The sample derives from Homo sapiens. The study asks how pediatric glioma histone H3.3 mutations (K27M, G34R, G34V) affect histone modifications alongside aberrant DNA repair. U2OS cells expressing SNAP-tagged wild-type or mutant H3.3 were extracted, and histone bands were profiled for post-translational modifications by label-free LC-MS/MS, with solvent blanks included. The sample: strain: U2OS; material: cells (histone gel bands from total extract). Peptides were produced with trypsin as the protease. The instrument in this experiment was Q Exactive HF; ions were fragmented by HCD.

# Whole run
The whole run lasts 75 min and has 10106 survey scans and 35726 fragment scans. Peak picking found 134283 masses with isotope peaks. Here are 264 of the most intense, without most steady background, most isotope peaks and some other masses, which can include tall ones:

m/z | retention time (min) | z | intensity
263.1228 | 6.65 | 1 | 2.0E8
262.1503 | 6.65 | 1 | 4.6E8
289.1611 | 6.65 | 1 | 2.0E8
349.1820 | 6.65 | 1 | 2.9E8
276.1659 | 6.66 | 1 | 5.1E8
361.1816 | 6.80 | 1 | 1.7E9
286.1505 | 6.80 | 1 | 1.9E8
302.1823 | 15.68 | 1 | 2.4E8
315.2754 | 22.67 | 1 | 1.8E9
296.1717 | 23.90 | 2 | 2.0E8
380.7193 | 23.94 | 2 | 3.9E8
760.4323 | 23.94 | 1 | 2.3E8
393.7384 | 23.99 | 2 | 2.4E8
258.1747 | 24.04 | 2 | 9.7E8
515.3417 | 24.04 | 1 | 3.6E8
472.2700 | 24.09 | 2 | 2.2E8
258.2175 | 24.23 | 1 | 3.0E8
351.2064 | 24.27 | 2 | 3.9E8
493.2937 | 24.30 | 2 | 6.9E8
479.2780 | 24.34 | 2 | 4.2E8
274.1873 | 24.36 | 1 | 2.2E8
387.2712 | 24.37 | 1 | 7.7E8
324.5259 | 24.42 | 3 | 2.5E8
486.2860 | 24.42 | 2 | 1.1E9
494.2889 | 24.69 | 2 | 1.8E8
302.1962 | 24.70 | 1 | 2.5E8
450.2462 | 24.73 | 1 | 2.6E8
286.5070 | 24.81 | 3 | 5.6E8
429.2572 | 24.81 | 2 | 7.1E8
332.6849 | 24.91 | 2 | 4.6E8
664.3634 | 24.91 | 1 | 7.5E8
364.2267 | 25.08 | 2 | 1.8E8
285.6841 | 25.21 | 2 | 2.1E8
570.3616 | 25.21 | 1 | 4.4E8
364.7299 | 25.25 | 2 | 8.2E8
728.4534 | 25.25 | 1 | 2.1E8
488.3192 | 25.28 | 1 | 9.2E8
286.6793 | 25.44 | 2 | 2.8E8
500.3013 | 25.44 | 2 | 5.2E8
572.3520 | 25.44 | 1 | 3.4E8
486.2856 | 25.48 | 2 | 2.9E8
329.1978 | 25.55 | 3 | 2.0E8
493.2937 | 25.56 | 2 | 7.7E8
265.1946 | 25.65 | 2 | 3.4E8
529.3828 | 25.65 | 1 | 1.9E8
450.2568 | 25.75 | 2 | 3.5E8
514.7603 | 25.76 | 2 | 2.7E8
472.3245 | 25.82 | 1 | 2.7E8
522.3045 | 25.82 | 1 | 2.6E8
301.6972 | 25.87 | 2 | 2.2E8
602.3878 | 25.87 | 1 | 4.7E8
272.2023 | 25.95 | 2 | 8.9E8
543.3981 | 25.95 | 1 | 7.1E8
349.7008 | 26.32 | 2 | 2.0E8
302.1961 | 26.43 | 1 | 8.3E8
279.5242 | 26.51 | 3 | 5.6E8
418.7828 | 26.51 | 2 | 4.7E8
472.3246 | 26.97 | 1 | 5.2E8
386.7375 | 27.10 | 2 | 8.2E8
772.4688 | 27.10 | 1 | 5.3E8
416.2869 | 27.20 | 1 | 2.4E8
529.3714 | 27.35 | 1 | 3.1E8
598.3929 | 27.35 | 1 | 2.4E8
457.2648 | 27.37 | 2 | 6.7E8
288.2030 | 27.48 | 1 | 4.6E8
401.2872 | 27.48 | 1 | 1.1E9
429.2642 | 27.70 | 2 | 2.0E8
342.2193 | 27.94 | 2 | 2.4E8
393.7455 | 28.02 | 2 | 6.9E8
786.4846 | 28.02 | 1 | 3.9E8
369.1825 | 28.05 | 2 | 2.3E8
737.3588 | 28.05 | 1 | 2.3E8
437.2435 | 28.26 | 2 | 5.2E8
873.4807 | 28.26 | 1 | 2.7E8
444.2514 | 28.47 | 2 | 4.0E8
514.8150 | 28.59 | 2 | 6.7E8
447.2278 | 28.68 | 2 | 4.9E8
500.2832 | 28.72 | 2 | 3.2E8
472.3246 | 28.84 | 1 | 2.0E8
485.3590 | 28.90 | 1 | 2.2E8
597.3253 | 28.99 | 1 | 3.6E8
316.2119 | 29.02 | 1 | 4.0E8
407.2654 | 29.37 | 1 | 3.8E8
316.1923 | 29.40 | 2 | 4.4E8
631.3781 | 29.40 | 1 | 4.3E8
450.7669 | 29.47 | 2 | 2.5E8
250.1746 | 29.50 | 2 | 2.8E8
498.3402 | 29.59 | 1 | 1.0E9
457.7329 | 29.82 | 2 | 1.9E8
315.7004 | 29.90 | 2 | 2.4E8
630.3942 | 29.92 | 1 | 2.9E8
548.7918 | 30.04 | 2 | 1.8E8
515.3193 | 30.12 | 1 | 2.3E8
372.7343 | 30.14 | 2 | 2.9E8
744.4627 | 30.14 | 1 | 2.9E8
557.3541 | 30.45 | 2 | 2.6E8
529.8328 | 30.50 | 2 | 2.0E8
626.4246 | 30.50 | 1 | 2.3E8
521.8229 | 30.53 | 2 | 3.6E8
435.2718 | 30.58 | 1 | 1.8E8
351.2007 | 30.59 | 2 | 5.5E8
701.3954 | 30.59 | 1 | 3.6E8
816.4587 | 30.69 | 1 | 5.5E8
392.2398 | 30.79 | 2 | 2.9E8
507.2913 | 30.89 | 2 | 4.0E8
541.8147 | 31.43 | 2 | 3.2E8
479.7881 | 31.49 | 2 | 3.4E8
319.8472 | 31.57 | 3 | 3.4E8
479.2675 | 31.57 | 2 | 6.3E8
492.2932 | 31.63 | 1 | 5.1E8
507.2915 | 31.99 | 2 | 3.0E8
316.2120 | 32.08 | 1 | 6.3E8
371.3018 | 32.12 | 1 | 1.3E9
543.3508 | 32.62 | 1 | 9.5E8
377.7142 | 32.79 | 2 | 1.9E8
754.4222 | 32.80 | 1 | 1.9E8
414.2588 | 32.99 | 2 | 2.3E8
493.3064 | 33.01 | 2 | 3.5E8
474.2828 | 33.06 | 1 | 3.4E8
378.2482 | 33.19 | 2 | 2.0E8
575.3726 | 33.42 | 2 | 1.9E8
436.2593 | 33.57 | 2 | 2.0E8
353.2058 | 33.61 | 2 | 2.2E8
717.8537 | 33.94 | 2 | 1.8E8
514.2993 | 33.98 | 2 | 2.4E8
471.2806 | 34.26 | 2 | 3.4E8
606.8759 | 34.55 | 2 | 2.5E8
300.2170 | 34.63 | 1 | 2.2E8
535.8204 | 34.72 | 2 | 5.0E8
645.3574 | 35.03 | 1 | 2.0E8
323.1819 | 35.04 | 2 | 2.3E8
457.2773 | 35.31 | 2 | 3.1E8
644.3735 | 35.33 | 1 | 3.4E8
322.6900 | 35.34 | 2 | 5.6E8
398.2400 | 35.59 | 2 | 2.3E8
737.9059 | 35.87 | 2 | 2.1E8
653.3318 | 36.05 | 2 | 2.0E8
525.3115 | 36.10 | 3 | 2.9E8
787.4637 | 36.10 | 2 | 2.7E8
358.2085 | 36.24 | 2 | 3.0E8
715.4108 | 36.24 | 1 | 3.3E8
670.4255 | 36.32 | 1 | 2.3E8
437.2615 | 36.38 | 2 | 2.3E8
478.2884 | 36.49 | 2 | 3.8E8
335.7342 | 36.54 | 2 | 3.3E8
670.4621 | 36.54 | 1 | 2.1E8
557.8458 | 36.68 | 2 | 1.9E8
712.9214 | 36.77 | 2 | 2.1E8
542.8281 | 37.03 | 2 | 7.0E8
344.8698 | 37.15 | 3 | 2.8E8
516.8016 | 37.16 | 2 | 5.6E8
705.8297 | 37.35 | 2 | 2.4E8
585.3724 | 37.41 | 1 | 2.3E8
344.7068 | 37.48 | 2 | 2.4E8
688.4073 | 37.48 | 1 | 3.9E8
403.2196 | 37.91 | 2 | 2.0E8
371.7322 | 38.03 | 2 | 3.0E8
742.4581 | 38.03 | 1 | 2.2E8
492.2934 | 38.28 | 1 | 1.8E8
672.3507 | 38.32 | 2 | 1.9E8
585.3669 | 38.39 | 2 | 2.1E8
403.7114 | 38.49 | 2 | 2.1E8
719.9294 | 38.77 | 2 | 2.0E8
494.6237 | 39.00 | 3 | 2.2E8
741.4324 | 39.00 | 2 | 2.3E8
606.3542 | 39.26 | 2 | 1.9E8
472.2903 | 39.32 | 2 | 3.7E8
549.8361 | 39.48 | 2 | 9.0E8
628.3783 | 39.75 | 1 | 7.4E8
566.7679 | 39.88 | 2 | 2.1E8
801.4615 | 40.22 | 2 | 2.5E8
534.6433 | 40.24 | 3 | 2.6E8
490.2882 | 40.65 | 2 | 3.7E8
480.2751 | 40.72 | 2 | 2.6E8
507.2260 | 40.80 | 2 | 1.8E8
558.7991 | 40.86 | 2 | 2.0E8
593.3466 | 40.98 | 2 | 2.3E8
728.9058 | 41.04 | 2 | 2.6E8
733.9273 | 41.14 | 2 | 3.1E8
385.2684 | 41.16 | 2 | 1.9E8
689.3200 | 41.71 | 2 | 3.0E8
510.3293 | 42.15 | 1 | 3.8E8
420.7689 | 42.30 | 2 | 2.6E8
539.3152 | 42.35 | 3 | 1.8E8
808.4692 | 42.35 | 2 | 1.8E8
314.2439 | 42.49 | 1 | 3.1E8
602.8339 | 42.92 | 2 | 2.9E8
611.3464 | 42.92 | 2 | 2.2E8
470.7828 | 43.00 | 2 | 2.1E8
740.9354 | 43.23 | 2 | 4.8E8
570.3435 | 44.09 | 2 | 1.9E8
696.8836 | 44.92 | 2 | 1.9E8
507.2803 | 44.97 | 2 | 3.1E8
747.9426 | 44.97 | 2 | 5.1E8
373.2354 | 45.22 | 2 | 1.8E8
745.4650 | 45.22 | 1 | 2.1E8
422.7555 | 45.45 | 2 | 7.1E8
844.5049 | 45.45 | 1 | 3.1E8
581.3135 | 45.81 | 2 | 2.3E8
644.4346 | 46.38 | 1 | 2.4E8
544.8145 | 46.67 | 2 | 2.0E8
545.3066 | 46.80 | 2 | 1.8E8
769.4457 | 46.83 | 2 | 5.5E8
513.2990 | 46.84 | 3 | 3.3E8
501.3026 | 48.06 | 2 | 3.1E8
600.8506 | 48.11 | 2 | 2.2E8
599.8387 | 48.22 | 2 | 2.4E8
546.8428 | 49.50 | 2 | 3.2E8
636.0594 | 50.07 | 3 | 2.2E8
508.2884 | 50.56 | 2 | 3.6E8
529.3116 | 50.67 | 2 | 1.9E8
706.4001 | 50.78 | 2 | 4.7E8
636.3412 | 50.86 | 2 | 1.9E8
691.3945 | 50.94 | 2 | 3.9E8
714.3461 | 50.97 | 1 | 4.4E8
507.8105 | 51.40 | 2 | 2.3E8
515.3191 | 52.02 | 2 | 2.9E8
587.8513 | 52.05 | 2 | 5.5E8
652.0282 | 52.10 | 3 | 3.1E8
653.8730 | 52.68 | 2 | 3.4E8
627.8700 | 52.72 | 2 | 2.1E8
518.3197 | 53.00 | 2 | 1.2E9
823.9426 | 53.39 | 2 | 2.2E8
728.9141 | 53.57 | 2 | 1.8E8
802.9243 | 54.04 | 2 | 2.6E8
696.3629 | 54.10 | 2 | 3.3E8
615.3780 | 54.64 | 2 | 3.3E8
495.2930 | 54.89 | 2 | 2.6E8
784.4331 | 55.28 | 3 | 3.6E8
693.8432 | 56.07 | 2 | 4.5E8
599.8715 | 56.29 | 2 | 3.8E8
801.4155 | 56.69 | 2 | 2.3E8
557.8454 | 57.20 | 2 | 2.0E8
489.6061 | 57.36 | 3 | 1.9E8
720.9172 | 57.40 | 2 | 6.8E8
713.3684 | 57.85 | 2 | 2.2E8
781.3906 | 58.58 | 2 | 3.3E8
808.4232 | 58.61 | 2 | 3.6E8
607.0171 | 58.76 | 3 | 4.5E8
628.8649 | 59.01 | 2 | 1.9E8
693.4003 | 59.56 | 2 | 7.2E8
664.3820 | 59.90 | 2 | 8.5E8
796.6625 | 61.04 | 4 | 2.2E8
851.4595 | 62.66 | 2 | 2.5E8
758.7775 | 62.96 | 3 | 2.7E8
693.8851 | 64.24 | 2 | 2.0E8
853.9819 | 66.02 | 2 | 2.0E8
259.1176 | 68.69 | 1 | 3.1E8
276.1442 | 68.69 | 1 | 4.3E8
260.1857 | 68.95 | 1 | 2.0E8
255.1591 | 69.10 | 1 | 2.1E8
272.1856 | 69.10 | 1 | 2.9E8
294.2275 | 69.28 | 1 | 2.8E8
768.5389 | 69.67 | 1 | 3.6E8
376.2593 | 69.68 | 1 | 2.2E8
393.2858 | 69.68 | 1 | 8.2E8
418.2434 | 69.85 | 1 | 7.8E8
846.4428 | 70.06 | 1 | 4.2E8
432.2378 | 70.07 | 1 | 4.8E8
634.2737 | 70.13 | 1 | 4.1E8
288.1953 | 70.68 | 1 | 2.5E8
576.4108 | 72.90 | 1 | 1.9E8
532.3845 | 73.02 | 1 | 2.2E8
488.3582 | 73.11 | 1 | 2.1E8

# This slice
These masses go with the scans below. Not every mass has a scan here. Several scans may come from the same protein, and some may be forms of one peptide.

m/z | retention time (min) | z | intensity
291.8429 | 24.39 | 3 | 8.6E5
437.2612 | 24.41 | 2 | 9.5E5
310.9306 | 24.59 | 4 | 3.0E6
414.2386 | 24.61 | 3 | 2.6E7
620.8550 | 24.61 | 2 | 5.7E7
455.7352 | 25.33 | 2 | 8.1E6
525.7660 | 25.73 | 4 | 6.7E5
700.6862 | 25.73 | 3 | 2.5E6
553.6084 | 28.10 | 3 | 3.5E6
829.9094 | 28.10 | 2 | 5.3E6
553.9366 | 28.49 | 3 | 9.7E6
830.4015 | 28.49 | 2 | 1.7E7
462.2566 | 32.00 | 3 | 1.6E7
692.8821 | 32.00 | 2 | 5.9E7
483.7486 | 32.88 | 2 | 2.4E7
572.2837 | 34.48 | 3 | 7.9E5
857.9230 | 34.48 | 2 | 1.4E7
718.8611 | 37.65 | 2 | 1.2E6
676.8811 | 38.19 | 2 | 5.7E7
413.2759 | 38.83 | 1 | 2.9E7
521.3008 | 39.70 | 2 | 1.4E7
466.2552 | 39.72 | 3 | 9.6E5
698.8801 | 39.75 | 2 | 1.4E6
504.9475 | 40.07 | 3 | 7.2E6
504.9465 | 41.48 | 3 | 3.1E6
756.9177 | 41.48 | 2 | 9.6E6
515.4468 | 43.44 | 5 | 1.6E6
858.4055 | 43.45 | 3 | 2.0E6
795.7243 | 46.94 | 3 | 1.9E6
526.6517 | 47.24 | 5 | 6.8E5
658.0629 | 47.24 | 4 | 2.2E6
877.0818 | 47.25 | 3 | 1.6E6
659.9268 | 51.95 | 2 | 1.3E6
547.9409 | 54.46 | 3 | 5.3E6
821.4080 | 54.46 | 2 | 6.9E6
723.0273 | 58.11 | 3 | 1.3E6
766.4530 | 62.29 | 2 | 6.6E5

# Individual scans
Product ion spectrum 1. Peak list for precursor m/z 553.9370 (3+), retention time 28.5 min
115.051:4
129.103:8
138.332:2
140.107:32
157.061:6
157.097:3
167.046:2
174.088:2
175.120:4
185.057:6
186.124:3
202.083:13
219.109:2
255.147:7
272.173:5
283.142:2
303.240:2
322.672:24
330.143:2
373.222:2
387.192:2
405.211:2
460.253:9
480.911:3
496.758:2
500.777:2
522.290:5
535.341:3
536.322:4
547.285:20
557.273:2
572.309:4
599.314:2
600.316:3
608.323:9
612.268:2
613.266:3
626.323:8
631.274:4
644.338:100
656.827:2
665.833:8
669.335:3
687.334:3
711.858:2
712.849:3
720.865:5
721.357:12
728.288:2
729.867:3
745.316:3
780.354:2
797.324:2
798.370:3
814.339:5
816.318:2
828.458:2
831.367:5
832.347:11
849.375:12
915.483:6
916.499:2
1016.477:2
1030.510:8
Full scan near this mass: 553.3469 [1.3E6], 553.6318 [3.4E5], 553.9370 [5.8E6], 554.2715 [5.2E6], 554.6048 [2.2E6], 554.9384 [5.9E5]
Identified fragments:
a_2: 174.088
y_1: 175.120
b_2-NH3: 185.057
int GK: 186.124
b_2: 202.083
y_2-NH3: 255.147
y_2: 272.173
y_6++: 322.672
b_3: 330.143
y_3: 373.222
y_4: 460.253
y_5: 547.285
b_10++: 557.273
b_6-NH3: 612.268
y_6-H2O: 626.323
y_6: 644.338
y_12++: 665.833
y_13-H2O++: 720.865
y_13-NH3++: 721.357
y_13++: 729.867
b_8-NH3: 814.339
b_8: 831.367
y_8: 916.499
b_9: 1016.477
Match: SNQNGKDSK(+57.02)PSSTPR (85%)

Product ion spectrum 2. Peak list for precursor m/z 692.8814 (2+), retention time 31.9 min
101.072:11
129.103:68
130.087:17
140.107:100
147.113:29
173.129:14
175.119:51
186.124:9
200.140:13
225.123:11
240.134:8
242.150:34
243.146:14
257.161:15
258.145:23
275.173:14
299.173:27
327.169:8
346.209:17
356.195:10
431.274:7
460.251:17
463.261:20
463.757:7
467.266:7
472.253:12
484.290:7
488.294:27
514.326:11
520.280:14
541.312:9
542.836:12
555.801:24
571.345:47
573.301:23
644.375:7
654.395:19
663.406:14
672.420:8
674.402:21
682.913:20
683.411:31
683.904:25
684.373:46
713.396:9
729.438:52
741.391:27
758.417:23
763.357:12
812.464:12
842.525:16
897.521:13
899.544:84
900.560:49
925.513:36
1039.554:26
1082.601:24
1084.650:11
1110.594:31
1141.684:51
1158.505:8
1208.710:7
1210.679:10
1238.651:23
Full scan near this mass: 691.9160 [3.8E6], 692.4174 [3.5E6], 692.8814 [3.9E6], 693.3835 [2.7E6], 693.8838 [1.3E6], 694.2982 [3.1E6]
Identified fragments:
imm(Q): 101.072
y_1-H2O: 129.103
y_1-NH3: 130.087
y_1: 147.113
a_2: 173.129
y_2-H2O: 257.161
y_2-NH3: 258.145
y_2: 275.173
b_6-NH3++: 327.169
y_3: 346.209
y_4: 460.251
b_8++: 463.261
int PAK(+56.03)N: 467.266
b_4: 472.253
b_9++: 520.280
b_10++: 555.801
b_5: 573.301
y_5: 644.375
precursor-NH3++: 684.373
a_7: 713.396
b_7: 741.391
y_7: 812.464
a_8: 897.521
b_8: 925.513
b_9: 1039.554
a_10: 1082.601
b_10: 1110.594
b_11: 1238.651
Match: SIRDTPAK(+56.03)NAQK (90%)

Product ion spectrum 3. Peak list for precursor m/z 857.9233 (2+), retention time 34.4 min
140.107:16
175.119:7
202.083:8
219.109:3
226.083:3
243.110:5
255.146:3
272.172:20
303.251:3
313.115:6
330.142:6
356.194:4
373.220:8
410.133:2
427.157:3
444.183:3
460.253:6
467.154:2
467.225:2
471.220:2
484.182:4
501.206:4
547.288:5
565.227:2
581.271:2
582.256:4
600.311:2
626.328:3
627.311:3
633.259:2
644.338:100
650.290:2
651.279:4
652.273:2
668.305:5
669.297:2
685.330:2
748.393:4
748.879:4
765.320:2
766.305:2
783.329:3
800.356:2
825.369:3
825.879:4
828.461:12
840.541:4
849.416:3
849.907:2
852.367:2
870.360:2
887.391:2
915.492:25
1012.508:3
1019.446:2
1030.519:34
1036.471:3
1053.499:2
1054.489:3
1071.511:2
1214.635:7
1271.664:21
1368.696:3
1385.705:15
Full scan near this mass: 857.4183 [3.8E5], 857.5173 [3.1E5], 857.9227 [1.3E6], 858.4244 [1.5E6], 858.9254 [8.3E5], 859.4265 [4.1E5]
Against scan 1, the neutral mass is about 55.04 Da heavier. The peaks in common include scan 1's b_2, b_3, y_1, y_2, y_3, y_4, y_5 and y_6. Moved by the same mass: scan 1's b_9 to 1071.511.
Identified fragments:
y_1: 175.119
b_2: 202.083
int NQ: 243.110
y_2-NH3: 255.146
y_2: 272.172
b_3-NH3: 313.115
b_3: 330.142
y_3-NH3: 356.194
y_3: 373.220
b_4-NH3: 427.157
b_4: 444.183
y_4: 460.253
int NGK(+56.03)D: 471.220
b_5-NH3: 484.182
b_5: 501.206
y_5: 547.288
y_6-H2O: 626.328
y_6-NH3: 627.311
y_6: 644.338
b_6-NH3: 668.305
b_6: 685.330
y_13-NH3++: 748.879
b_7-NH3: 783.329
b_7: 800.356
y_7: 828.461
precursor-NH3++: 849.416
b_8-NH3: 870.360
b_8: 887.391
y_8: 915.492
y_9-H2O: 1012.508
y_9: 1030.519
b_9-H2O: 1053.499
b_9-NH3: 1054.489
b_9: 1071.511
y_10: 1214.635
y_11: 1271.664
y_12: 1385.705
Match: SNQNGK(+56.03)DSK(+56.03)PSSTPR (90%)

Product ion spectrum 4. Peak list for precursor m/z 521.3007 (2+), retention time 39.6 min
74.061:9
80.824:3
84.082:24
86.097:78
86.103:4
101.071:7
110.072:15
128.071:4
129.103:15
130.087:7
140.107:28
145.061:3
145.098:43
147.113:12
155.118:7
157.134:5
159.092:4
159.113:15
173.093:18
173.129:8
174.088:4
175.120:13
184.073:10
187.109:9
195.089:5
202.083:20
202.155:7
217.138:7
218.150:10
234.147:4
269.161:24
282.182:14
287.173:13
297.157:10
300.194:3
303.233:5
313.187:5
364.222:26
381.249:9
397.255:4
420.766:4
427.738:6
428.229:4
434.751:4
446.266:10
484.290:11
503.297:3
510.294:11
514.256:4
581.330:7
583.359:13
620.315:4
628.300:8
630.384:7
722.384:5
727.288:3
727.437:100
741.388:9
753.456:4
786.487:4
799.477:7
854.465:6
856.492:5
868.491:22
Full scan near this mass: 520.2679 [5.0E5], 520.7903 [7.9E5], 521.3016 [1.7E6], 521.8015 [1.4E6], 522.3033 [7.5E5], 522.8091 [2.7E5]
Identified fragments:
imm(K-NH3): 84.082
imm(L/I): 86.097
y_1-H2O: 129.103
y_1-NH3: 130.087
y_1: 147.113
a_3: 174.088
b_3-H2O: 184.073
b_3: 202.083
y_2: 218.150
b_4-H2O: 297.157
y_6++: 364.222
int PK(+56.03)V: 381.249
y_7++: 420.766
y_4: 446.266
int PK(+56.03)VE: 510.294
int PK(+56.03)VEA: 581.330
y_5: 630.384
y_6: 727.437
Match: GGSLPK(+56.03)VEAK (90%)

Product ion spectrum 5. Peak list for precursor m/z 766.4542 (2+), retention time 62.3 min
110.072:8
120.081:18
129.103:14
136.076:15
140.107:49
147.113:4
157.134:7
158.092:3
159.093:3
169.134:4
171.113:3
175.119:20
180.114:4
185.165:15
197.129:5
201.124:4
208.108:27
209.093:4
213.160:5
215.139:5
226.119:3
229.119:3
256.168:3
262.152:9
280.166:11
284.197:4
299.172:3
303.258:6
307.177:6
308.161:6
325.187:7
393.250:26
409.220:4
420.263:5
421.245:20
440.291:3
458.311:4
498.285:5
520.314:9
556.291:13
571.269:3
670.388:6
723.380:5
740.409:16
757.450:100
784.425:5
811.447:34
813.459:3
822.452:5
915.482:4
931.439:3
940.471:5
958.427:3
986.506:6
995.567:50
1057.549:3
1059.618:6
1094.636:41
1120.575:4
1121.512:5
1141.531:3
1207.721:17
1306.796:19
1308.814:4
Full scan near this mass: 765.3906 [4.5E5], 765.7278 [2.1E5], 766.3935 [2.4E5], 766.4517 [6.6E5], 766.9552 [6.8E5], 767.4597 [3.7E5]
Identified fragments:
imm(F): 120.081
y_1-NH3: 158.092
int PV-CO: 169.134
y_1: 175.119
int VI-CO: 185.165
int PV: 197.129
b_2-H2O: 208.108
b_2-NH3: 209.093
int VI: 213.160
b_2: 226.119
int K(+56.03)A: 256.168
y_2: 262.152
int VK(+56.03): 284.197
b_3-H2O: 307.177
b_3-NH3: 308.161
b_3: 325.187
y_3: 409.220
b_4-H2O: 420.263
b_4-NH3: 421.245
y_7++: 498.285
b_5-NH3: 520.314
y_4: 556.291
b_11-H2O++: 670.388
y_5-NH3: 723.380
y_5: 740.409
precursor-H2O++: 757.450
y_6: 811.447
y_7: 995.567
y_8: 1094.636
y_9: 1207.721
y_10: 1306.796
Match: QPVIVK(+56.03)AK(+56.03)FFSR (90%)

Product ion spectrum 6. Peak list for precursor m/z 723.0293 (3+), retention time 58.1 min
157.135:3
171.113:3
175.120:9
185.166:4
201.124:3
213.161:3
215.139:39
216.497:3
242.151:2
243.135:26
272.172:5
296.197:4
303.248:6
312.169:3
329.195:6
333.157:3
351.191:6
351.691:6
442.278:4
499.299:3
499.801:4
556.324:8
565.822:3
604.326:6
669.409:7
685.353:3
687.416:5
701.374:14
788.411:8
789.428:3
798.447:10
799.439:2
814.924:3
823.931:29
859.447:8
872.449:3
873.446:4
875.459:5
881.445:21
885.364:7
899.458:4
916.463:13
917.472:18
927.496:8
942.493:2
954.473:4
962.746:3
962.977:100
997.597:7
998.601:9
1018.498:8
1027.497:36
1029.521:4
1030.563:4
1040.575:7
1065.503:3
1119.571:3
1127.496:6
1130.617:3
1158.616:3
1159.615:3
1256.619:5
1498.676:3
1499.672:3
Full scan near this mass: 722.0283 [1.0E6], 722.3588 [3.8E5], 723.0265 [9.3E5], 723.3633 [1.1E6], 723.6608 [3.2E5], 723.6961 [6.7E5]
Identified fragments:
int LG: 171.113
y_1: 175.120
a_2: 215.139
b_2: 243.135
y_2: 272.172
y_3-NH3: 312.169
y_3: 329.195
y_4: 442.278
y_5: 556.324
y_6: 669.409
y_13++: 788.411
y_7: 798.447
y_14-H2O++: 814.924
y_14++: 823.931
y_15-H2O++: 872.449
y_15++: 881.445
y_8: 927.496
y_16-NH3++: 954.473
y_16++: 962.977
y_17-H2O++: 1018.498
y_17++: 1027.497
y_9: 1040.575
b_9: 1127.496
b_12: 1498.676
b_12 isotope: 1499.672
Match: IEYDAYRTDLEELNLGPR (99%)

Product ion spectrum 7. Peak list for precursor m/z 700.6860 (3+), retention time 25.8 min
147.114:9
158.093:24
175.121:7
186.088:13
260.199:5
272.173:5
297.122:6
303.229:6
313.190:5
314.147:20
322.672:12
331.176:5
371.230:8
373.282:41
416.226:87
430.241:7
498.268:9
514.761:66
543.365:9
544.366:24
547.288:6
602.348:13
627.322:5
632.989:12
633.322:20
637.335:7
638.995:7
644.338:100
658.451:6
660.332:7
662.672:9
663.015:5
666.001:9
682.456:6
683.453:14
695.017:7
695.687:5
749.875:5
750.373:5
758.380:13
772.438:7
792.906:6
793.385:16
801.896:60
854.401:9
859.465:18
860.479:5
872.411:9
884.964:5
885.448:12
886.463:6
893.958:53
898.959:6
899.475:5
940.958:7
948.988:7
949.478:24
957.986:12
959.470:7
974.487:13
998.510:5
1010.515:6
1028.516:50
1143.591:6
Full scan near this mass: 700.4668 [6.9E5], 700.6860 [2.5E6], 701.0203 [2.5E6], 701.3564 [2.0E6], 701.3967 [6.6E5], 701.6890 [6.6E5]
Relative to scan 3, the neutral mass is about 385.20 Da heavier. Shared peaks include scan 3's y_1, y_2, y_5 and y_6.
Identified fragments:
a_2: 158.093
y_1: 175.121
b_2: 186.088
y_2: 272.173
b_3-NH3: 297.122
int QK(+56.03): 313.190
b_3: 314.147
y_6++: 322.672
y_8++: 430.241
b_4: 498.268
y_5: 547.288
y_12++: 637.335
y_17+++: 638.995
y_6: 644.338
y_18+++: 662.672
precursor-NH3+++: 695.017
y_14-NH3++: 749.875
y_14-NH3++ isotope: 750.373
y_14++: 758.380
y_7: 772.438
y_15-NH3++: 793.385
y_15++: 801.896
y_8: 859.465
y_16-H2O++: 884.964
y_16-NH3++: 885.448
y_16++: 893.958
y_17-H2O++: 948.988
y_17-NH3++: 949.478
y_17++: 957.986
y_9: 974.487
Match: NAQK(+56.03)SNQNGKDSKPSSTPR (90%)

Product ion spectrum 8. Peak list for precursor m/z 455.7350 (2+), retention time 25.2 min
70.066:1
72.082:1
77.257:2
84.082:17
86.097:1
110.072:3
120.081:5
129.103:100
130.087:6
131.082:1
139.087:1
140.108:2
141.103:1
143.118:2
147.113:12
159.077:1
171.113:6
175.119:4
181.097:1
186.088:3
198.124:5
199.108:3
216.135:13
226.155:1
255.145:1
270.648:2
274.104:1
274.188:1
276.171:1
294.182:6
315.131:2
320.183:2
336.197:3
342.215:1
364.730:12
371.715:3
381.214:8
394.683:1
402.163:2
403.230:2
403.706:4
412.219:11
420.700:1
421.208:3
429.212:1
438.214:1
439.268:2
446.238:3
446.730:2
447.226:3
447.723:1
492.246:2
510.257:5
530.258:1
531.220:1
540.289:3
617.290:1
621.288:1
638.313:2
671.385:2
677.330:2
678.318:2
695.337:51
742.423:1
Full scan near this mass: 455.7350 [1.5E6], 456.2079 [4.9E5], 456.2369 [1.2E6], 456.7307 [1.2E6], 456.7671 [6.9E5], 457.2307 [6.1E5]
Identified fragments:
imm(K-NH3): 84.082
imm(F): 120.081
y_1-H2O: 129.103
y_1-NH3: 130.087
y_1: 147.113
int GQ: 186.088
b_2-H2O: 198.124
b_2-NH3: 199.108
b_2: 216.135
b_3-H2O: 255.145
y_2-H2O: 276.171
y_2: 294.182
int GQE: 315.131
y_3: 381.214
int GQES: 402.163
y_7-NH3++: 403.706
y_7++: 412.219
precursor-H2O++: 446.730
precursor-NH3++: 447.226
y_4-H2O: 492.246
y_4: 510.257
b_5: 530.258
b_6: 617.290
y_5-NH3: 621.288
y_5: 638.313
y_6-H2O: 677.330
y_6: 695.337
Match: SKGQESFK (99%)

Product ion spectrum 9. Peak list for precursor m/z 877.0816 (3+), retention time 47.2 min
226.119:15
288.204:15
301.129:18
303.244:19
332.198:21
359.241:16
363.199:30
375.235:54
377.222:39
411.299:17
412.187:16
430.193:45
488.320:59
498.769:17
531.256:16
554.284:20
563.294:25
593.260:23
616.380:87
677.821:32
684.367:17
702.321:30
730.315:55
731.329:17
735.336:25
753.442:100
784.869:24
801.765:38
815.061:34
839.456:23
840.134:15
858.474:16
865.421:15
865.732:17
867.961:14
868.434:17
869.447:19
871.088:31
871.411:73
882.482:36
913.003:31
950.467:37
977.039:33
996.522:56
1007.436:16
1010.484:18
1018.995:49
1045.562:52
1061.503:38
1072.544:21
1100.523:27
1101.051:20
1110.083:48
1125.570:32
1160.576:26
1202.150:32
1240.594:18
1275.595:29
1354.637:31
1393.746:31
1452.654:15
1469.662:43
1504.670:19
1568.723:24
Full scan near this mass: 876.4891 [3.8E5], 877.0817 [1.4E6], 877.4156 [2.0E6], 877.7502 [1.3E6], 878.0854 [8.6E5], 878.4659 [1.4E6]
Identified fragments:
y_2: 288.204
int YH: 301.129
int FK(+56.03): 332.198
y_3: 375.235
y_6++: 377.222
b_4-H2O: 412.187
b_4: 430.193
y_4: 488.320
y_8++: 498.769
b_8++: 531.256
y_9-H2O++: 554.284
y_9++: 563.294
b_5: 593.260
y_5: 616.380
y_11++: 677.821
a_6: 702.321
b_6: 730.315
y_12++: 735.336
y_6: 753.442
y_13++: 784.869
y_19+++: 815.061
precursor-H2O+++: 871.088
precursor-NH3+++: 871.411
y_7: 882.482
y_15++: 950.467
y_8: 996.522
b_16++: 1007.436
y_16-NH3++: 1010.484
y_16++: 1018.995
b_8: 1061.503
y_17++: 1100.523
y_9: 1125.570
b_9: 1160.576
y_10: 1240.594
b_10: 1275.595
y_11: 1354.637
y_12-NH3: 1452.654
y_12: 1469.662
b_12: 1504.670
y_13: 1568.723
Match: ADKDYHFK(+56.03)VDNDENEHQLSLR (90%)

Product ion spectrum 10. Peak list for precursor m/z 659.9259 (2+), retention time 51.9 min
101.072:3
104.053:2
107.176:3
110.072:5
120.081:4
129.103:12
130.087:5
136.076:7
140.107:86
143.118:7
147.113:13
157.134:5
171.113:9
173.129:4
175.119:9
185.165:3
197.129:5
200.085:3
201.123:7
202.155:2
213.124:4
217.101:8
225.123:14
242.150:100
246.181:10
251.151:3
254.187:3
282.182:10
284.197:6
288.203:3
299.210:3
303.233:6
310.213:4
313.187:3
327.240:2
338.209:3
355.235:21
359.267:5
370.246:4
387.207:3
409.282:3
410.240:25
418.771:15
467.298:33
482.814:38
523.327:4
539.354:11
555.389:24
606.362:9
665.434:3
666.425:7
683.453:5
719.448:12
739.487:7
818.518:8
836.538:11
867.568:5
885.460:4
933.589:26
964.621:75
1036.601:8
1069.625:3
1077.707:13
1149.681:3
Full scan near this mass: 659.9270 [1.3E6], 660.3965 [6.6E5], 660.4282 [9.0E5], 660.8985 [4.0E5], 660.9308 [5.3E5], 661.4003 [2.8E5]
Identified fragments:
imm(Q): 101.072
y_1-H2O: 129.103
y_1-NH3: 130.087
y_1: 147.113
int PV: 197.129
b_2-NH3: 225.123
b_2: 242.150
y_2: 246.181
int PK(+56.03)-CO: 254.187
int PK(+56.03): 282.182
int PVI: 310.213
int K(+56.03)Q: 313.187
a_3: 327.240
b_3-NH3: 338.209
b_3: 355.235
y_3: 359.267
int PVIV: 409.282
int PK(+56.03)Q: 410.240
y_8++: 482.814
int LPK(+56.03)Q: 523.327
y_9++: 539.354
y_5: 555.389
int PK(+56.03)QPV: 606.362
y_6-NH3: 666.425
y_6: 683.453
int PK(+56.03)QPVI: 719.448
y_7: 867.568
y_8: 964.621
y_9: 1077.707
Match: GK(+56.03)LPK(+56.03)QPVIVK (90%)

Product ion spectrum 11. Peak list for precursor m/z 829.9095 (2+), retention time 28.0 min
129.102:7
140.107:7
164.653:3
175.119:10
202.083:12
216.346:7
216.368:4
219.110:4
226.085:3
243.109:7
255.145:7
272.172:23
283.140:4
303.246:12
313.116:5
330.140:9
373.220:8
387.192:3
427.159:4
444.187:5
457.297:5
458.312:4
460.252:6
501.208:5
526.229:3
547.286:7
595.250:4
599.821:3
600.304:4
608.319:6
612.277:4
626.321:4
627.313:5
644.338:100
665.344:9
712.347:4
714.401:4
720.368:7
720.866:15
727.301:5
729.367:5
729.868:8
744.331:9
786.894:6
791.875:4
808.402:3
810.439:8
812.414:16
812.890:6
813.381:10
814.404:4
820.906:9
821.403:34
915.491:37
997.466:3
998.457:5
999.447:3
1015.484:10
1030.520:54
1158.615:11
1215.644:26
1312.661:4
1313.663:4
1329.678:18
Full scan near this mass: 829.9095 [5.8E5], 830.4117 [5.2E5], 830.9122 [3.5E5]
Compared with scan 3, this peptide measures about 56.03 Da lighter. The peaks in common include scan 3's y_1, y_2, y_3, y_4, y_5, y_6, y_8 and y_9. Shifted by that mass: that scan's b_7 to 744.331, b_9 to 1015.484, y_10 to 1158.615, y_11 to 1215.644, y_12 to 1329.678.
Identified fragments:
y_1: 175.119
b_2: 202.083
int NQ: 243.109
y_2-NH3: 255.145
y_2: 272.172
b_3-NH3: 313.116
b_3: 330.140
y_3: 373.220
b_4-NH3: 427.159
b_4: 444.187
y_4: 460.252
b_5: 501.208
y_5: 547.286
y_11++: 608.319
b_6-NH3: 612.277
y_6-H2O: 626.321
y_6-NH3: 627.313
y_6: 644.338
y_12++: 665.344
y_13-H2O++: 720.368
y_13-NH3++: 720.866
b_7-NH3: 727.301
y_13++: 729.367
y_13++ isotope: 729.868
b_7: 744.331
precursor-H2O++: 820.906
precursor-NH3++: 821.403
y_8: 915.491
b_9-H2O: 997.466
b_9-NH3: 998.457
b_9: 1015.484
y_9: 1030.520
y_10: 1158.615
y_11: 1215.644
y_12-NH3: 1312.661
y_12-NH3 isotope: 1313.663
y_12: 1329.678
Match: SNQNGKDSK(+56.03)PSSTPR (90%)

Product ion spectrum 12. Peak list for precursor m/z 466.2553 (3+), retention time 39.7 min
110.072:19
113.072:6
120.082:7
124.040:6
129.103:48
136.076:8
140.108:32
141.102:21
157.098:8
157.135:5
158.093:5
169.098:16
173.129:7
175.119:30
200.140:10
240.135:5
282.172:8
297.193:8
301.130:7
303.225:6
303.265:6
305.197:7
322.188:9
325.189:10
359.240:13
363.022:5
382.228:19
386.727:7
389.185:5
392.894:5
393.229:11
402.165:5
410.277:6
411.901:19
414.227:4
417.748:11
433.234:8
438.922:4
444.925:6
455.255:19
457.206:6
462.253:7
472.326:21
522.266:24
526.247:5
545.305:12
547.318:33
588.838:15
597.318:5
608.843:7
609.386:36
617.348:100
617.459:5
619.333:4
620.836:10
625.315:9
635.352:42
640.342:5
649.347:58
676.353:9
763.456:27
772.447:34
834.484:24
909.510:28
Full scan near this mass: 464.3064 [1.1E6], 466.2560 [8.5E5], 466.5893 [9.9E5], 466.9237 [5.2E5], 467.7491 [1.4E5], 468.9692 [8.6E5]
Identified fragments:
imm(H): 110.072
a_2: 129.103
imm(Y): 136.076
b_2: 157.098
y_1-NH3: 158.093
y_1: 175.119
b_3-CH4SO: 240.135
int HY: 301.130
y_4++: 305.197
int K(+56.03)H: 322.188
y_2: 359.240
y_5++: 386.727
int GM(+15.99)K(+56.03): 389.185
y_8+++: 414.227
y_9+++: 433.234
precursor-CH4SO+++: 444.925
y_6++: 455.255
y_3: 472.326
int GM(+15.99)K(+56.03)H: 526.247
y_7++: 547.318
y_8-CH4SO++: 588.838
a_5: 597.318
y_4: 609.386
y_9-CH4SO++: 617.348
y_8++: 620.836
b_5: 625.315
y_9++: 649.347
y_5: 772.447
y_6: 909.510
Match: VGM(+15.99)K(+56.03)HYHLK(+56.03)R (90%)

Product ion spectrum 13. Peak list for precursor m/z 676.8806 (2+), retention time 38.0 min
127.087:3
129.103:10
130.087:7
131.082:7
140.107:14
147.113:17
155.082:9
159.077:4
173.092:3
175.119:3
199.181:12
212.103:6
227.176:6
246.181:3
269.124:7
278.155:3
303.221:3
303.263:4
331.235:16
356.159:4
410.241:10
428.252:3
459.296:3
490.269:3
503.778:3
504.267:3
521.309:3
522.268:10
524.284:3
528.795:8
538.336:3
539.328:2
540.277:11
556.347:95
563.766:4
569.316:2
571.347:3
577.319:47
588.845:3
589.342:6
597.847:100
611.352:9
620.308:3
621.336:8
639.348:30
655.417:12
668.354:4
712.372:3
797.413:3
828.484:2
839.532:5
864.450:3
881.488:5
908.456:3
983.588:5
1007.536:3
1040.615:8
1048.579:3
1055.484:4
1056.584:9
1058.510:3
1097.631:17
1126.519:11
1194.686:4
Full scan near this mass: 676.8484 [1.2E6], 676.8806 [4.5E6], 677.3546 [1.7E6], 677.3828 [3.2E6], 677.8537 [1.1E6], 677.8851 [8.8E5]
Identified fragments:
int PG-CO: 127.087
y_1-H2O: 129.103
y_1-NH3: 130.087
a_2: 131.082
y_1: 147.113
int PG: 155.082
b_2: 159.077
int PGG: 212.103
int PGGG: 269.124
y_2: 331.235
int PGGGS: 356.159
int PQK(+56.03): 410.241
int GSK(+56.03)V: 428.252
y_3: 459.296
y_4-H2O: 538.336
y_4-NH3: 539.328
int PGGGSK(+56.03): 540.277
y_4: 556.347
y_11-H2O++: 588.845
y_11-NH3++: 589.342
y_11++: 597.847
y_5: 655.417
b_9: 797.413
y_6: 839.532
y_8: 983.588
y_9: 1040.615
y_10: 1097.631
y_11: 1194.686
Match: SAPGGGSK(+56.03)VPQK(+56.03)K (90%)

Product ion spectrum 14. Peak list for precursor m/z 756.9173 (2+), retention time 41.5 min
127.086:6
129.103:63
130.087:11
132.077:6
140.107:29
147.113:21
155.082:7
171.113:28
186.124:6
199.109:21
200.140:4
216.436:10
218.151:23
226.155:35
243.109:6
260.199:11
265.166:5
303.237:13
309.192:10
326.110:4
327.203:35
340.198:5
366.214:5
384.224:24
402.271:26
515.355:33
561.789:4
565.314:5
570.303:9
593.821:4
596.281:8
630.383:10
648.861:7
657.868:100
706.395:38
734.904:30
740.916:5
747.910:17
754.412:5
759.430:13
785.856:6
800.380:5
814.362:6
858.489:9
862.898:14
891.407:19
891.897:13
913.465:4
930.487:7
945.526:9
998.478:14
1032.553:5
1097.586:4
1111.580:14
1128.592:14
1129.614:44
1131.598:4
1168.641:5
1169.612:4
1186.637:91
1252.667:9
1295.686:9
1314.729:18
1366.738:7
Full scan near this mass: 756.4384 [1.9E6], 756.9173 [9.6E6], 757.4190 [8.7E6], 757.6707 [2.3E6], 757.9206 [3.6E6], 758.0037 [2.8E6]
Identified fragments:
int GP-CO: 127.086
y_1-H2O: 129.103
y_1-NH3: 130.087
y_1: 147.113
int GP: 155.082
a_2: 171.113
int KG: 186.124
b_2: 199.109
y_2-H2O: 200.140
y_2: 218.151
int PK: 226.155
b_3-H2O: 309.192
b_3: 327.203
b_4-H2O: 366.214
b_4: 384.224
y_3: 402.271
y_4: 515.355
y_10++: 565.314
y_11++: 593.821
y_5: 630.383
y_12-H2O++: 648.861
y_12++: 657.868
y_13++: 706.395
precursor-H2O++: 747.910
b_8: 754.412
y_6: 759.430
y_7: 858.489
y_8: 945.526
b_10: 998.478
y_9: 1032.553
y_10: 1129.614
y_11-NH3: 1169.612
y_11: 1186.637
b_12: 1295.686
y_12: 1314.729
b_13: 1366.738
Match: TPKGPSSVEDIK(+56.03)AK (90%)

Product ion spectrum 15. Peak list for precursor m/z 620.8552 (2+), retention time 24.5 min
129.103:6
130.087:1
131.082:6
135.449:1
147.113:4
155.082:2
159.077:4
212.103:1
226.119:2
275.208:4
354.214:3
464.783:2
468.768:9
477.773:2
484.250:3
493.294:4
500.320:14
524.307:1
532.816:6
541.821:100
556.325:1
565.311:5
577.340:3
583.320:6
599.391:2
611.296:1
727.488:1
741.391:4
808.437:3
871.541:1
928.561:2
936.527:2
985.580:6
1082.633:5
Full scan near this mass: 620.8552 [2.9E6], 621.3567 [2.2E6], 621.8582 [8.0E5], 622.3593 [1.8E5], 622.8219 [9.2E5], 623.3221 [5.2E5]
Compared with scan 13, the neutral mass is about 112.05 Da lighter. Shared peaks include that scan's b_2 and y_1. Moved by the same mass: scan 13's y_6 to 727.488, y_8 to 871.541, y_9 to 928.561, y_10 to 985.580, y_11 to 1082.633.
Identified fragments:
y_1-H2O: 129.103
y_1-NH3: 130.087
a_2: 131.082
y_1: 147.113
int PG: 155.082
b_2: 159.077
int PGG: 212.103
int PQ: 226.119
y_2: 275.208
int PQK: 354.214
y_9++: 464.783
int PGGGSK: 484.250
y_10++: 493.294
y_4: 500.320
y_11-H2O++: 532.816
y_11++: 541.821
y_12++: 577.340
y_5: 599.391
y_6: 727.488
b_9: 741.391
y_8: 871.541
y_9: 928.561
y_10: 985.580
y_11: 1082.633
Match: SAPGGGSKVPQKK (99%)

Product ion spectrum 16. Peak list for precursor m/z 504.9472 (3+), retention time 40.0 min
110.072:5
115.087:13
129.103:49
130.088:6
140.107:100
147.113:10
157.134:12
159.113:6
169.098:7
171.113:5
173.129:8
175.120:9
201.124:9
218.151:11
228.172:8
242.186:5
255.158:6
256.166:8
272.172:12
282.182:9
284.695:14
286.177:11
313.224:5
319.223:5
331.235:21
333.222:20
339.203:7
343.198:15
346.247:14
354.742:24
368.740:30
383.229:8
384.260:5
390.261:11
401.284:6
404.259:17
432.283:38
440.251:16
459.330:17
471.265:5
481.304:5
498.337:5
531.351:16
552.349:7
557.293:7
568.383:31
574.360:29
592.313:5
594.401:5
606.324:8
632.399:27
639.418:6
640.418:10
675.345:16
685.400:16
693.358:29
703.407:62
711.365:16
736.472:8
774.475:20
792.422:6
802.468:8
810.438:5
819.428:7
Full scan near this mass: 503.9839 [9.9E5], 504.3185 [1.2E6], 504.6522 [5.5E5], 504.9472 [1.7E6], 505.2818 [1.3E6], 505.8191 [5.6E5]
Identified fragments: nothing assigned
Match: no peptide assigned

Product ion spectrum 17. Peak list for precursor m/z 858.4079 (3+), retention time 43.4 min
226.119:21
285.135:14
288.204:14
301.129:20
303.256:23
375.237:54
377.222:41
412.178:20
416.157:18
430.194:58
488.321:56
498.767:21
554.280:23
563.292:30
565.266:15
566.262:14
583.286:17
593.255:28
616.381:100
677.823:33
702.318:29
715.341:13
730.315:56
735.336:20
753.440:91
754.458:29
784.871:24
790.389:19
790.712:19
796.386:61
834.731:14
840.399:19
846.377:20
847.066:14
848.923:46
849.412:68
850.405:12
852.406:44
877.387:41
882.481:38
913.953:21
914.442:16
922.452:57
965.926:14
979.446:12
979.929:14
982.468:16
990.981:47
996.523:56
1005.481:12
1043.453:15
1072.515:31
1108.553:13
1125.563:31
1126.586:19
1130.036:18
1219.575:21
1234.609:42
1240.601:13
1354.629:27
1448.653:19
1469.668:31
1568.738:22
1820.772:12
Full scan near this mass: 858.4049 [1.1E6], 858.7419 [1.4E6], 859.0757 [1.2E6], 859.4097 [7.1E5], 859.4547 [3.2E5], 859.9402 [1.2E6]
Relative to scan 9, the neutral mass is about 56.02 Da lighter. The peaks in common include that scan's y_9++, y_10, y_11, y_11++, y_12, y_12++, y_13 and y_13++. Moved by the same mass, divided by the ion's charge: scan 9's b_8 to 1005.481, b_10 to 1219.575, b_12 to 1448.653, y_15++ to 922.452, y_16++ to 990.981.
Identified fragments:
int HF: 285.135
y_2: 288.204
int YH: 301.129
y_3: 375.237
y_6++: 377.222
b_4-H2O: 412.178
int DYH: 416.157
b_4: 430.194
y_4: 488.321
y_8++: 498.767
y_9-H2O++: 554.280
y_9++: 563.292
a_5: 565.266
b_5: 593.255
y_5: 616.381
y_11++: 677.823
a_6: 702.318
b_6: 730.315
y_12++: 735.336
y_6: 753.440
y_13++: 784.871
y_19+++: 796.386
y_20+++: 834.731
y_14-NH3++: 840.399
b_14++: 846.377
y_14++: 848.923
precursor-H2O+++: 852.406
b_7: 877.387
y_7: 882.481
y_15++: 922.452
y_16-NH3++: 982.468
y_16++: 990.981
y_8: 996.523
b_8: 1005.481
b_17++: 1043.453
y_17++: 1072.515
y_9-NH3: 1108.553
y_9: 1125.563
y_18++: 1130.036
b_10: 1219.575
y_10: 1240.601
y_11: 1354.629
b_12: 1448.653
y_12: 1469.668
y_13: 1568.738
b_15: 1820.772
Match: ADKDYHFKVDNDENEHQLSLR (99%)

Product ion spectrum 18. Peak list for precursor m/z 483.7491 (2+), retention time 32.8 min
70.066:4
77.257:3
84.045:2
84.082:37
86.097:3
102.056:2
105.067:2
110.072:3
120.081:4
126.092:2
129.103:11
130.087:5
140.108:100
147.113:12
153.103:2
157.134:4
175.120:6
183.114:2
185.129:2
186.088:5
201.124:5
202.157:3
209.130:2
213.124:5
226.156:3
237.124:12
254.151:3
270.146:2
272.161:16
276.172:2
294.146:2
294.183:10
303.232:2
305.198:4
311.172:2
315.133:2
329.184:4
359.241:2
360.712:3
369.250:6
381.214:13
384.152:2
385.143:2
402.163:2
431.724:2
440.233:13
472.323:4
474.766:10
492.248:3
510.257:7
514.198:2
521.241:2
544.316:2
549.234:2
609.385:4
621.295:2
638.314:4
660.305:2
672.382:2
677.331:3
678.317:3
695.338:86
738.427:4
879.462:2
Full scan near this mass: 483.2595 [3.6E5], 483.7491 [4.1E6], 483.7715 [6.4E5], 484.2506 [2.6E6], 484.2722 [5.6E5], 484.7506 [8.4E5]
Against scan 8, this peptide measures about 56.03 Da heavier. Shared peaks include that scan's y_1, y_2, y_3, y_4, y_5 and y_6. Moved by the same mass, divided by the ion's charge: that scan's b_2 to 272.161, y_7++ to 440.233.
Identified fragments:
imm(E-H2O): 84.045
imm(K-NH3): 84.082
imm(E): 102.056
imm(F): 120.081
y_1-H2O: 129.103
y_1-NH3: 130.087
y_1: 147.113
int GQ: 186.088
b_2-H2O: 254.151
b_2: 272.161
y_2-H2O: 276.172
y_2: 294.183
b_3-H2O: 311.172
int GQE: 315.133
b_3: 329.184
y_3: 381.214
int GQES: 402.163
y_7-NH3++: 431.724
y_7++: 440.233
y_4-H2O: 492.248
y_4: 510.257
y_5-NH3: 621.295
y_5: 638.314
y_6-H2O: 677.331
y_6-NH3: 678.317
y_6: 695.338
y_7: 879.462
Match: SK(+56.03)GQESFK (90%)

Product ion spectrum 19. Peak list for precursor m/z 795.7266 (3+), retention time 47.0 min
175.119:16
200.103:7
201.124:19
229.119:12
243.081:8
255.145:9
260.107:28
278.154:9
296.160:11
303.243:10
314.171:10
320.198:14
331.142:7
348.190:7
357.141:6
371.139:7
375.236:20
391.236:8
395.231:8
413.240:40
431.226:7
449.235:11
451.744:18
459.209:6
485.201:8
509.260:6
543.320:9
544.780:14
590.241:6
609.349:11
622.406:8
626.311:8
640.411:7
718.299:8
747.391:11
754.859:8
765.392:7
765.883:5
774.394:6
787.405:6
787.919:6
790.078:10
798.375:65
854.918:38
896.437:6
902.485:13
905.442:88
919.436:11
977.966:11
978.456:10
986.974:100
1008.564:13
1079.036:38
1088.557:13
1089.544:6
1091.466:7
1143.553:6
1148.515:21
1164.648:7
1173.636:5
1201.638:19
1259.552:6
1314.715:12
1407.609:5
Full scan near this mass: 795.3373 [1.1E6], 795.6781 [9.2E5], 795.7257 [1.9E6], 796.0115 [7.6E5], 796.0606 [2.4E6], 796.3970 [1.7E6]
Identified fragments:
y_1: 175.119
a_2: 201.124
b_2: 229.119
int EK(+56.03)-H2O: 296.160
int EK(+56.03): 314.171
int K(+56.03)Y-CO: 320.198
int K(+56.03)Y: 348.190
y_3: 375.236
b_3-H2O: 395.231
b_3: 413.240
y_7++: 451.744
y_8++: 509.260
y_10++: 626.311
y_12++: 754.859
y_13++: 798.375
y_14++: 854.918
y_15-H2O++: 896.437
y_7: 902.485
y_15++: 905.442
y_16-H2O++: 977.966
y_16-NH3++: 978.456
y_16++: 986.974
y_17++: 1079.036
y_18++: 1143.553
Match: VEK(+56.03)YTISQEAYDQRQDTVR (90%)

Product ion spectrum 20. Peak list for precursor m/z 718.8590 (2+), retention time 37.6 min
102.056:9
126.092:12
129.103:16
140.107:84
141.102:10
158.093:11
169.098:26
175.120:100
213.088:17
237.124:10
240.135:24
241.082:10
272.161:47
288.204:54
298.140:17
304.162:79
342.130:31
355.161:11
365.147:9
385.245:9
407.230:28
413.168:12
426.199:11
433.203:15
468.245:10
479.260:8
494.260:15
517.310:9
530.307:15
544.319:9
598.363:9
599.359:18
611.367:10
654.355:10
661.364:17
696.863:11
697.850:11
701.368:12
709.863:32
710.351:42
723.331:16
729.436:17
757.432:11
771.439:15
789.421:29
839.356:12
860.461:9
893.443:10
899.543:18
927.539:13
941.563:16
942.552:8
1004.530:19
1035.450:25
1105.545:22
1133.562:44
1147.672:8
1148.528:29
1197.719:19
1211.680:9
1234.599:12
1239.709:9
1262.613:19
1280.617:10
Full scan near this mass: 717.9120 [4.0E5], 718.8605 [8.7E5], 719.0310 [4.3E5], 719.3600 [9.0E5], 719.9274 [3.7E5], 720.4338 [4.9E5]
Identified fragments:
imm(E): 102.056
y_1-NH3: 158.093
y_1: 175.120
b_2: 272.161
y_2: 304.162
b_3: 385.245
y_3: 433.203
b_5: 598.363
precursor-H2O++: 709.863
precursor-NH3++: 710.351
y_6: 839.356
y_8-NH3: 1035.450
b_9: 1133.562
y_9-NH3: 1148.528
b_10: 1262.613
Match: SK(+56.03)LGRYNEEER (90%)

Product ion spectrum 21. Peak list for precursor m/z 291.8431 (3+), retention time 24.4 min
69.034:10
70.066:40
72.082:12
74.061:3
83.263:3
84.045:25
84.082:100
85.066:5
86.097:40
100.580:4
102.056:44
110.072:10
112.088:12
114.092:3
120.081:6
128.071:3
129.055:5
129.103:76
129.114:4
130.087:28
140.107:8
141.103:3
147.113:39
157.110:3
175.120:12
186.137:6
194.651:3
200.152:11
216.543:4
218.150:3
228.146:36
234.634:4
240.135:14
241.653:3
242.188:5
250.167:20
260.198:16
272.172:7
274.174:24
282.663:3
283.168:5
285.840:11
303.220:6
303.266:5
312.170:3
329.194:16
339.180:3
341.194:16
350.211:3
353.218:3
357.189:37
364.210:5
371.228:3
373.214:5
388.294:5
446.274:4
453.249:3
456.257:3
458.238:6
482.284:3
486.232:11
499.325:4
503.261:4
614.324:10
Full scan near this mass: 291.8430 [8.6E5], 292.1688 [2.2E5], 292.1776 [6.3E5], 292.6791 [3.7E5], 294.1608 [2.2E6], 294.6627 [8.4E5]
Identified fragments:
y_1++: 74.061
imm(E-H2O): 84.045
imm(K-NH3): 84.082
imm(L/I): 86.097
imm(E): 102.056
imm(R-NH3): 112.088
y_1-H2O: 129.103
a_1: 129.114
y_1-NH3: 130.087
y_1: 147.113
y_3-NH3++: 186.137
y_3++: 194.651
a_2: 200.152
b_2: 228.146
y_2-H2O: 242.188
y_4-H2O++: 250.167
y_2: 260.198
precursor-H2O+++: 285.840
a_3: 329.194
b_3-H2O: 339.180
int EKI-H2O: 353.218
b_3: 357.189
b_6++: 364.210
int EKI: 371.228
y_3: 388.294
a_4: 458.238
b_4: 486.232
y_4-H2O: 499.325
b_5: 614.324
Match: RAEEKIK (98%)

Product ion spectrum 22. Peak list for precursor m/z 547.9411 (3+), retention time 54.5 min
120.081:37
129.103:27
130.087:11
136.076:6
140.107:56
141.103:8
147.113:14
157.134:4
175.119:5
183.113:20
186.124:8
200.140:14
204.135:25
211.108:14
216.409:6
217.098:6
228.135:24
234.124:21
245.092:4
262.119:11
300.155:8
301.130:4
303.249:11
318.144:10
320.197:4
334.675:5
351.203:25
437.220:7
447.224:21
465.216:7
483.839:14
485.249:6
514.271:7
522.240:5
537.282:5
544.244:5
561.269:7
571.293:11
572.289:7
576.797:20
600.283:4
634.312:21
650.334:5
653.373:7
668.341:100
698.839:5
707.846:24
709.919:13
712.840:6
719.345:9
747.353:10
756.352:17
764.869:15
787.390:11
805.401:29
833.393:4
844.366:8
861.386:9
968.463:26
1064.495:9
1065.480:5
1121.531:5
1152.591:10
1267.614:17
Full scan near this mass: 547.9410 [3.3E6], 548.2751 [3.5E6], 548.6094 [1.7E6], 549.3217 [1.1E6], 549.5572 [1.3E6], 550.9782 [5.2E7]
Identified fragments:
imm(F): 120.081
y_1-H2O: 129.103
y_1-NH3: 130.087
imm(Y): 136.076
y_1: 147.113
y_2-H2O: 186.124
a_2: 200.140
y_2: 204.135
b_2-NH3: 211.108
b_2: 228.135
int NF-CO: 234.124
int NF: 262.119
int DK(+56.03): 300.155
int YH: 301.130
int PGY: 318.144
y_6++: 334.675
y_3: 351.203
int FDK(+56.03): 447.224
int PGYF: 465.216
int K(+56.03)YH: 485.249
y_4: 514.271
int PGYFG: 522.240
int NFDK(+56.03): 561.269
y_5: 571.293
y_9++: 576.797
int DK(+56.03)YH: 600.283
y_10++: 634.312
y_6: 668.341
y_11-H2O++: 698.839
y_11++: 707.846
y_12-NH3++: 756.352
y_12++: 764.869
y_7: 805.401
y_8: 968.463
y_9: 1152.591
y_10: 1267.614
Match: INFDK(+56.03)YHPGYFGK (90%)

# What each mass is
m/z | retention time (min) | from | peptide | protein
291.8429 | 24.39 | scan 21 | RAEEKIK | RPL27A
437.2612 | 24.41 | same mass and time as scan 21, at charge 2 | RAEEKIK | RPL27A
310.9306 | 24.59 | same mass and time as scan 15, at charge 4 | SAPGGGSKVPQKK | NPM1
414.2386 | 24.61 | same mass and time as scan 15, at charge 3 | SAPGGGSKVPQKK | NPM1
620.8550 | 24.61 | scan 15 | SAPGGGSKVPQKK | NPM1
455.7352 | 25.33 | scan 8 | SKGQESFK | NPM1
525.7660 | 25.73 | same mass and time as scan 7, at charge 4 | NAQK(+56.03)SNQNGKDSKPSSTPR | NPM1
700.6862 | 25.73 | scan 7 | NAQK(+56.03)SNQNGKDSKPSSTPR | NPM1
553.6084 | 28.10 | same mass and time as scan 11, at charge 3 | SNQNGKDSK(+56.03)PSSTPR | NPM1
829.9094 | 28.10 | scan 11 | SNQNGKDSK(+56.03)PSSTPR | NPM1
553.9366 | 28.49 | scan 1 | SNQNGKDSK(+57.02)PSSTPR | NPM1
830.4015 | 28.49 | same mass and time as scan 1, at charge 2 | SNQNGKDSK(+57.02)PSSTPR | NPM1
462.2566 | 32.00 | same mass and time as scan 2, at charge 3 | SIRDTPAK(+56.03)NAQK | NPM1
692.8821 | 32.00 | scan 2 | SIRDTPAK(+56.03)NAQK | NPM1
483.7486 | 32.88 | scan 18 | SK(+56.03)GQESFK | NPM1
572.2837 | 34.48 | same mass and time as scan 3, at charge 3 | SNQNGK(+56.03)DSK(+56.03)PSSTPR | NPM1
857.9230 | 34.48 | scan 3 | SNQNGK(+56.03)DSK(+56.03)PSSTPR | NPM1
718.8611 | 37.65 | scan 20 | SK(+56.03)LGRYNEEER | TBCB
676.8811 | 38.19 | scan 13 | SAPGGGSK(+56.03)VPQK(+56.03)K | NPM1
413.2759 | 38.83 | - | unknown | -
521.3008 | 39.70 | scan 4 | GGSLPK(+56.03)VEAK | NPM1
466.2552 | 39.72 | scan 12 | VGM(+15.99)K(+56.03)HYHLK(+56.03)R | RPL27A
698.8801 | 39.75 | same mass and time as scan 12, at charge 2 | VGM(+15.99)K(+56.03)HYHLK(+56.03)R | RPL27A
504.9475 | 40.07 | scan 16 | unknown | -
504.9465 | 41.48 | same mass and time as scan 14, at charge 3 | TPKGPSSVEDIK(+56.03)AK | NPM1
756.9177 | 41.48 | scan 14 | TPKGPSSVEDIK(+56.03)AK | NPM1
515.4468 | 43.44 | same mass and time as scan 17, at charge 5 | ADKDYHFKVDNDENEHQLSLR | NPM1
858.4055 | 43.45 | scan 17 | ADKDYHFKVDNDENEHQLSLR | NPM1
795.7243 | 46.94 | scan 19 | VEK(+56.03)YTISQEAYDQRQDTVR | TBCB
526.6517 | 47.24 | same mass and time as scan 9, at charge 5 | ADKDYHFK(+56.03)VDNDENEHQLSLR | NPM1
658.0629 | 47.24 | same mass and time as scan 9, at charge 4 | ADKDYHFK(+56.03)VDNDENEHQLSLR | NPM1
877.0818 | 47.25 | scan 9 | ADKDYHFK(+56.03)VDNDENEHQLSLR | NPM1
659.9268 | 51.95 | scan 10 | GK(+56.03)LPK(+56.03)QPVIVK | RPL27A
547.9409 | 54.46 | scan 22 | INFDK(+56.03)YHPGYFGK | RPL27A
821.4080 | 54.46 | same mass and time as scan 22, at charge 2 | INFDK(+56.03)YHPGYFGK | RPL27A
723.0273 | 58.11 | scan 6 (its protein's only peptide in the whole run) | IEYDAYRTDLEELNLGPR | ARFIP1 (rests on one peptide)
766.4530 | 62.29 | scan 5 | QPVIVK(+56.03)AK(+56.03)FFSR | RPL27A

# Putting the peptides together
- Scans 1, 2, 3, 4, 7, 8, 9, 11, 13, 14, 15, 17 and 18: 8 peptides of Nucleophosmin (NPM1, P06748). These scans cover residues 25-45, 143-155, 195-229, 237-250 and 258-267 of its 294 residues.
- Scans 5, 10, 12, 21 and 22: 5 peptides of Large ribosomal subunit protein uL15 (RPL27A, P46776). These scans cover residues 43-65 and 115-138 of its 148 residues.
- Scans 19 and 20: 2 peptides of Tubulin-folding cofactor B (TBCB, Q99426). These scans cover residues 104-122 and 128-138 of its 244 residues.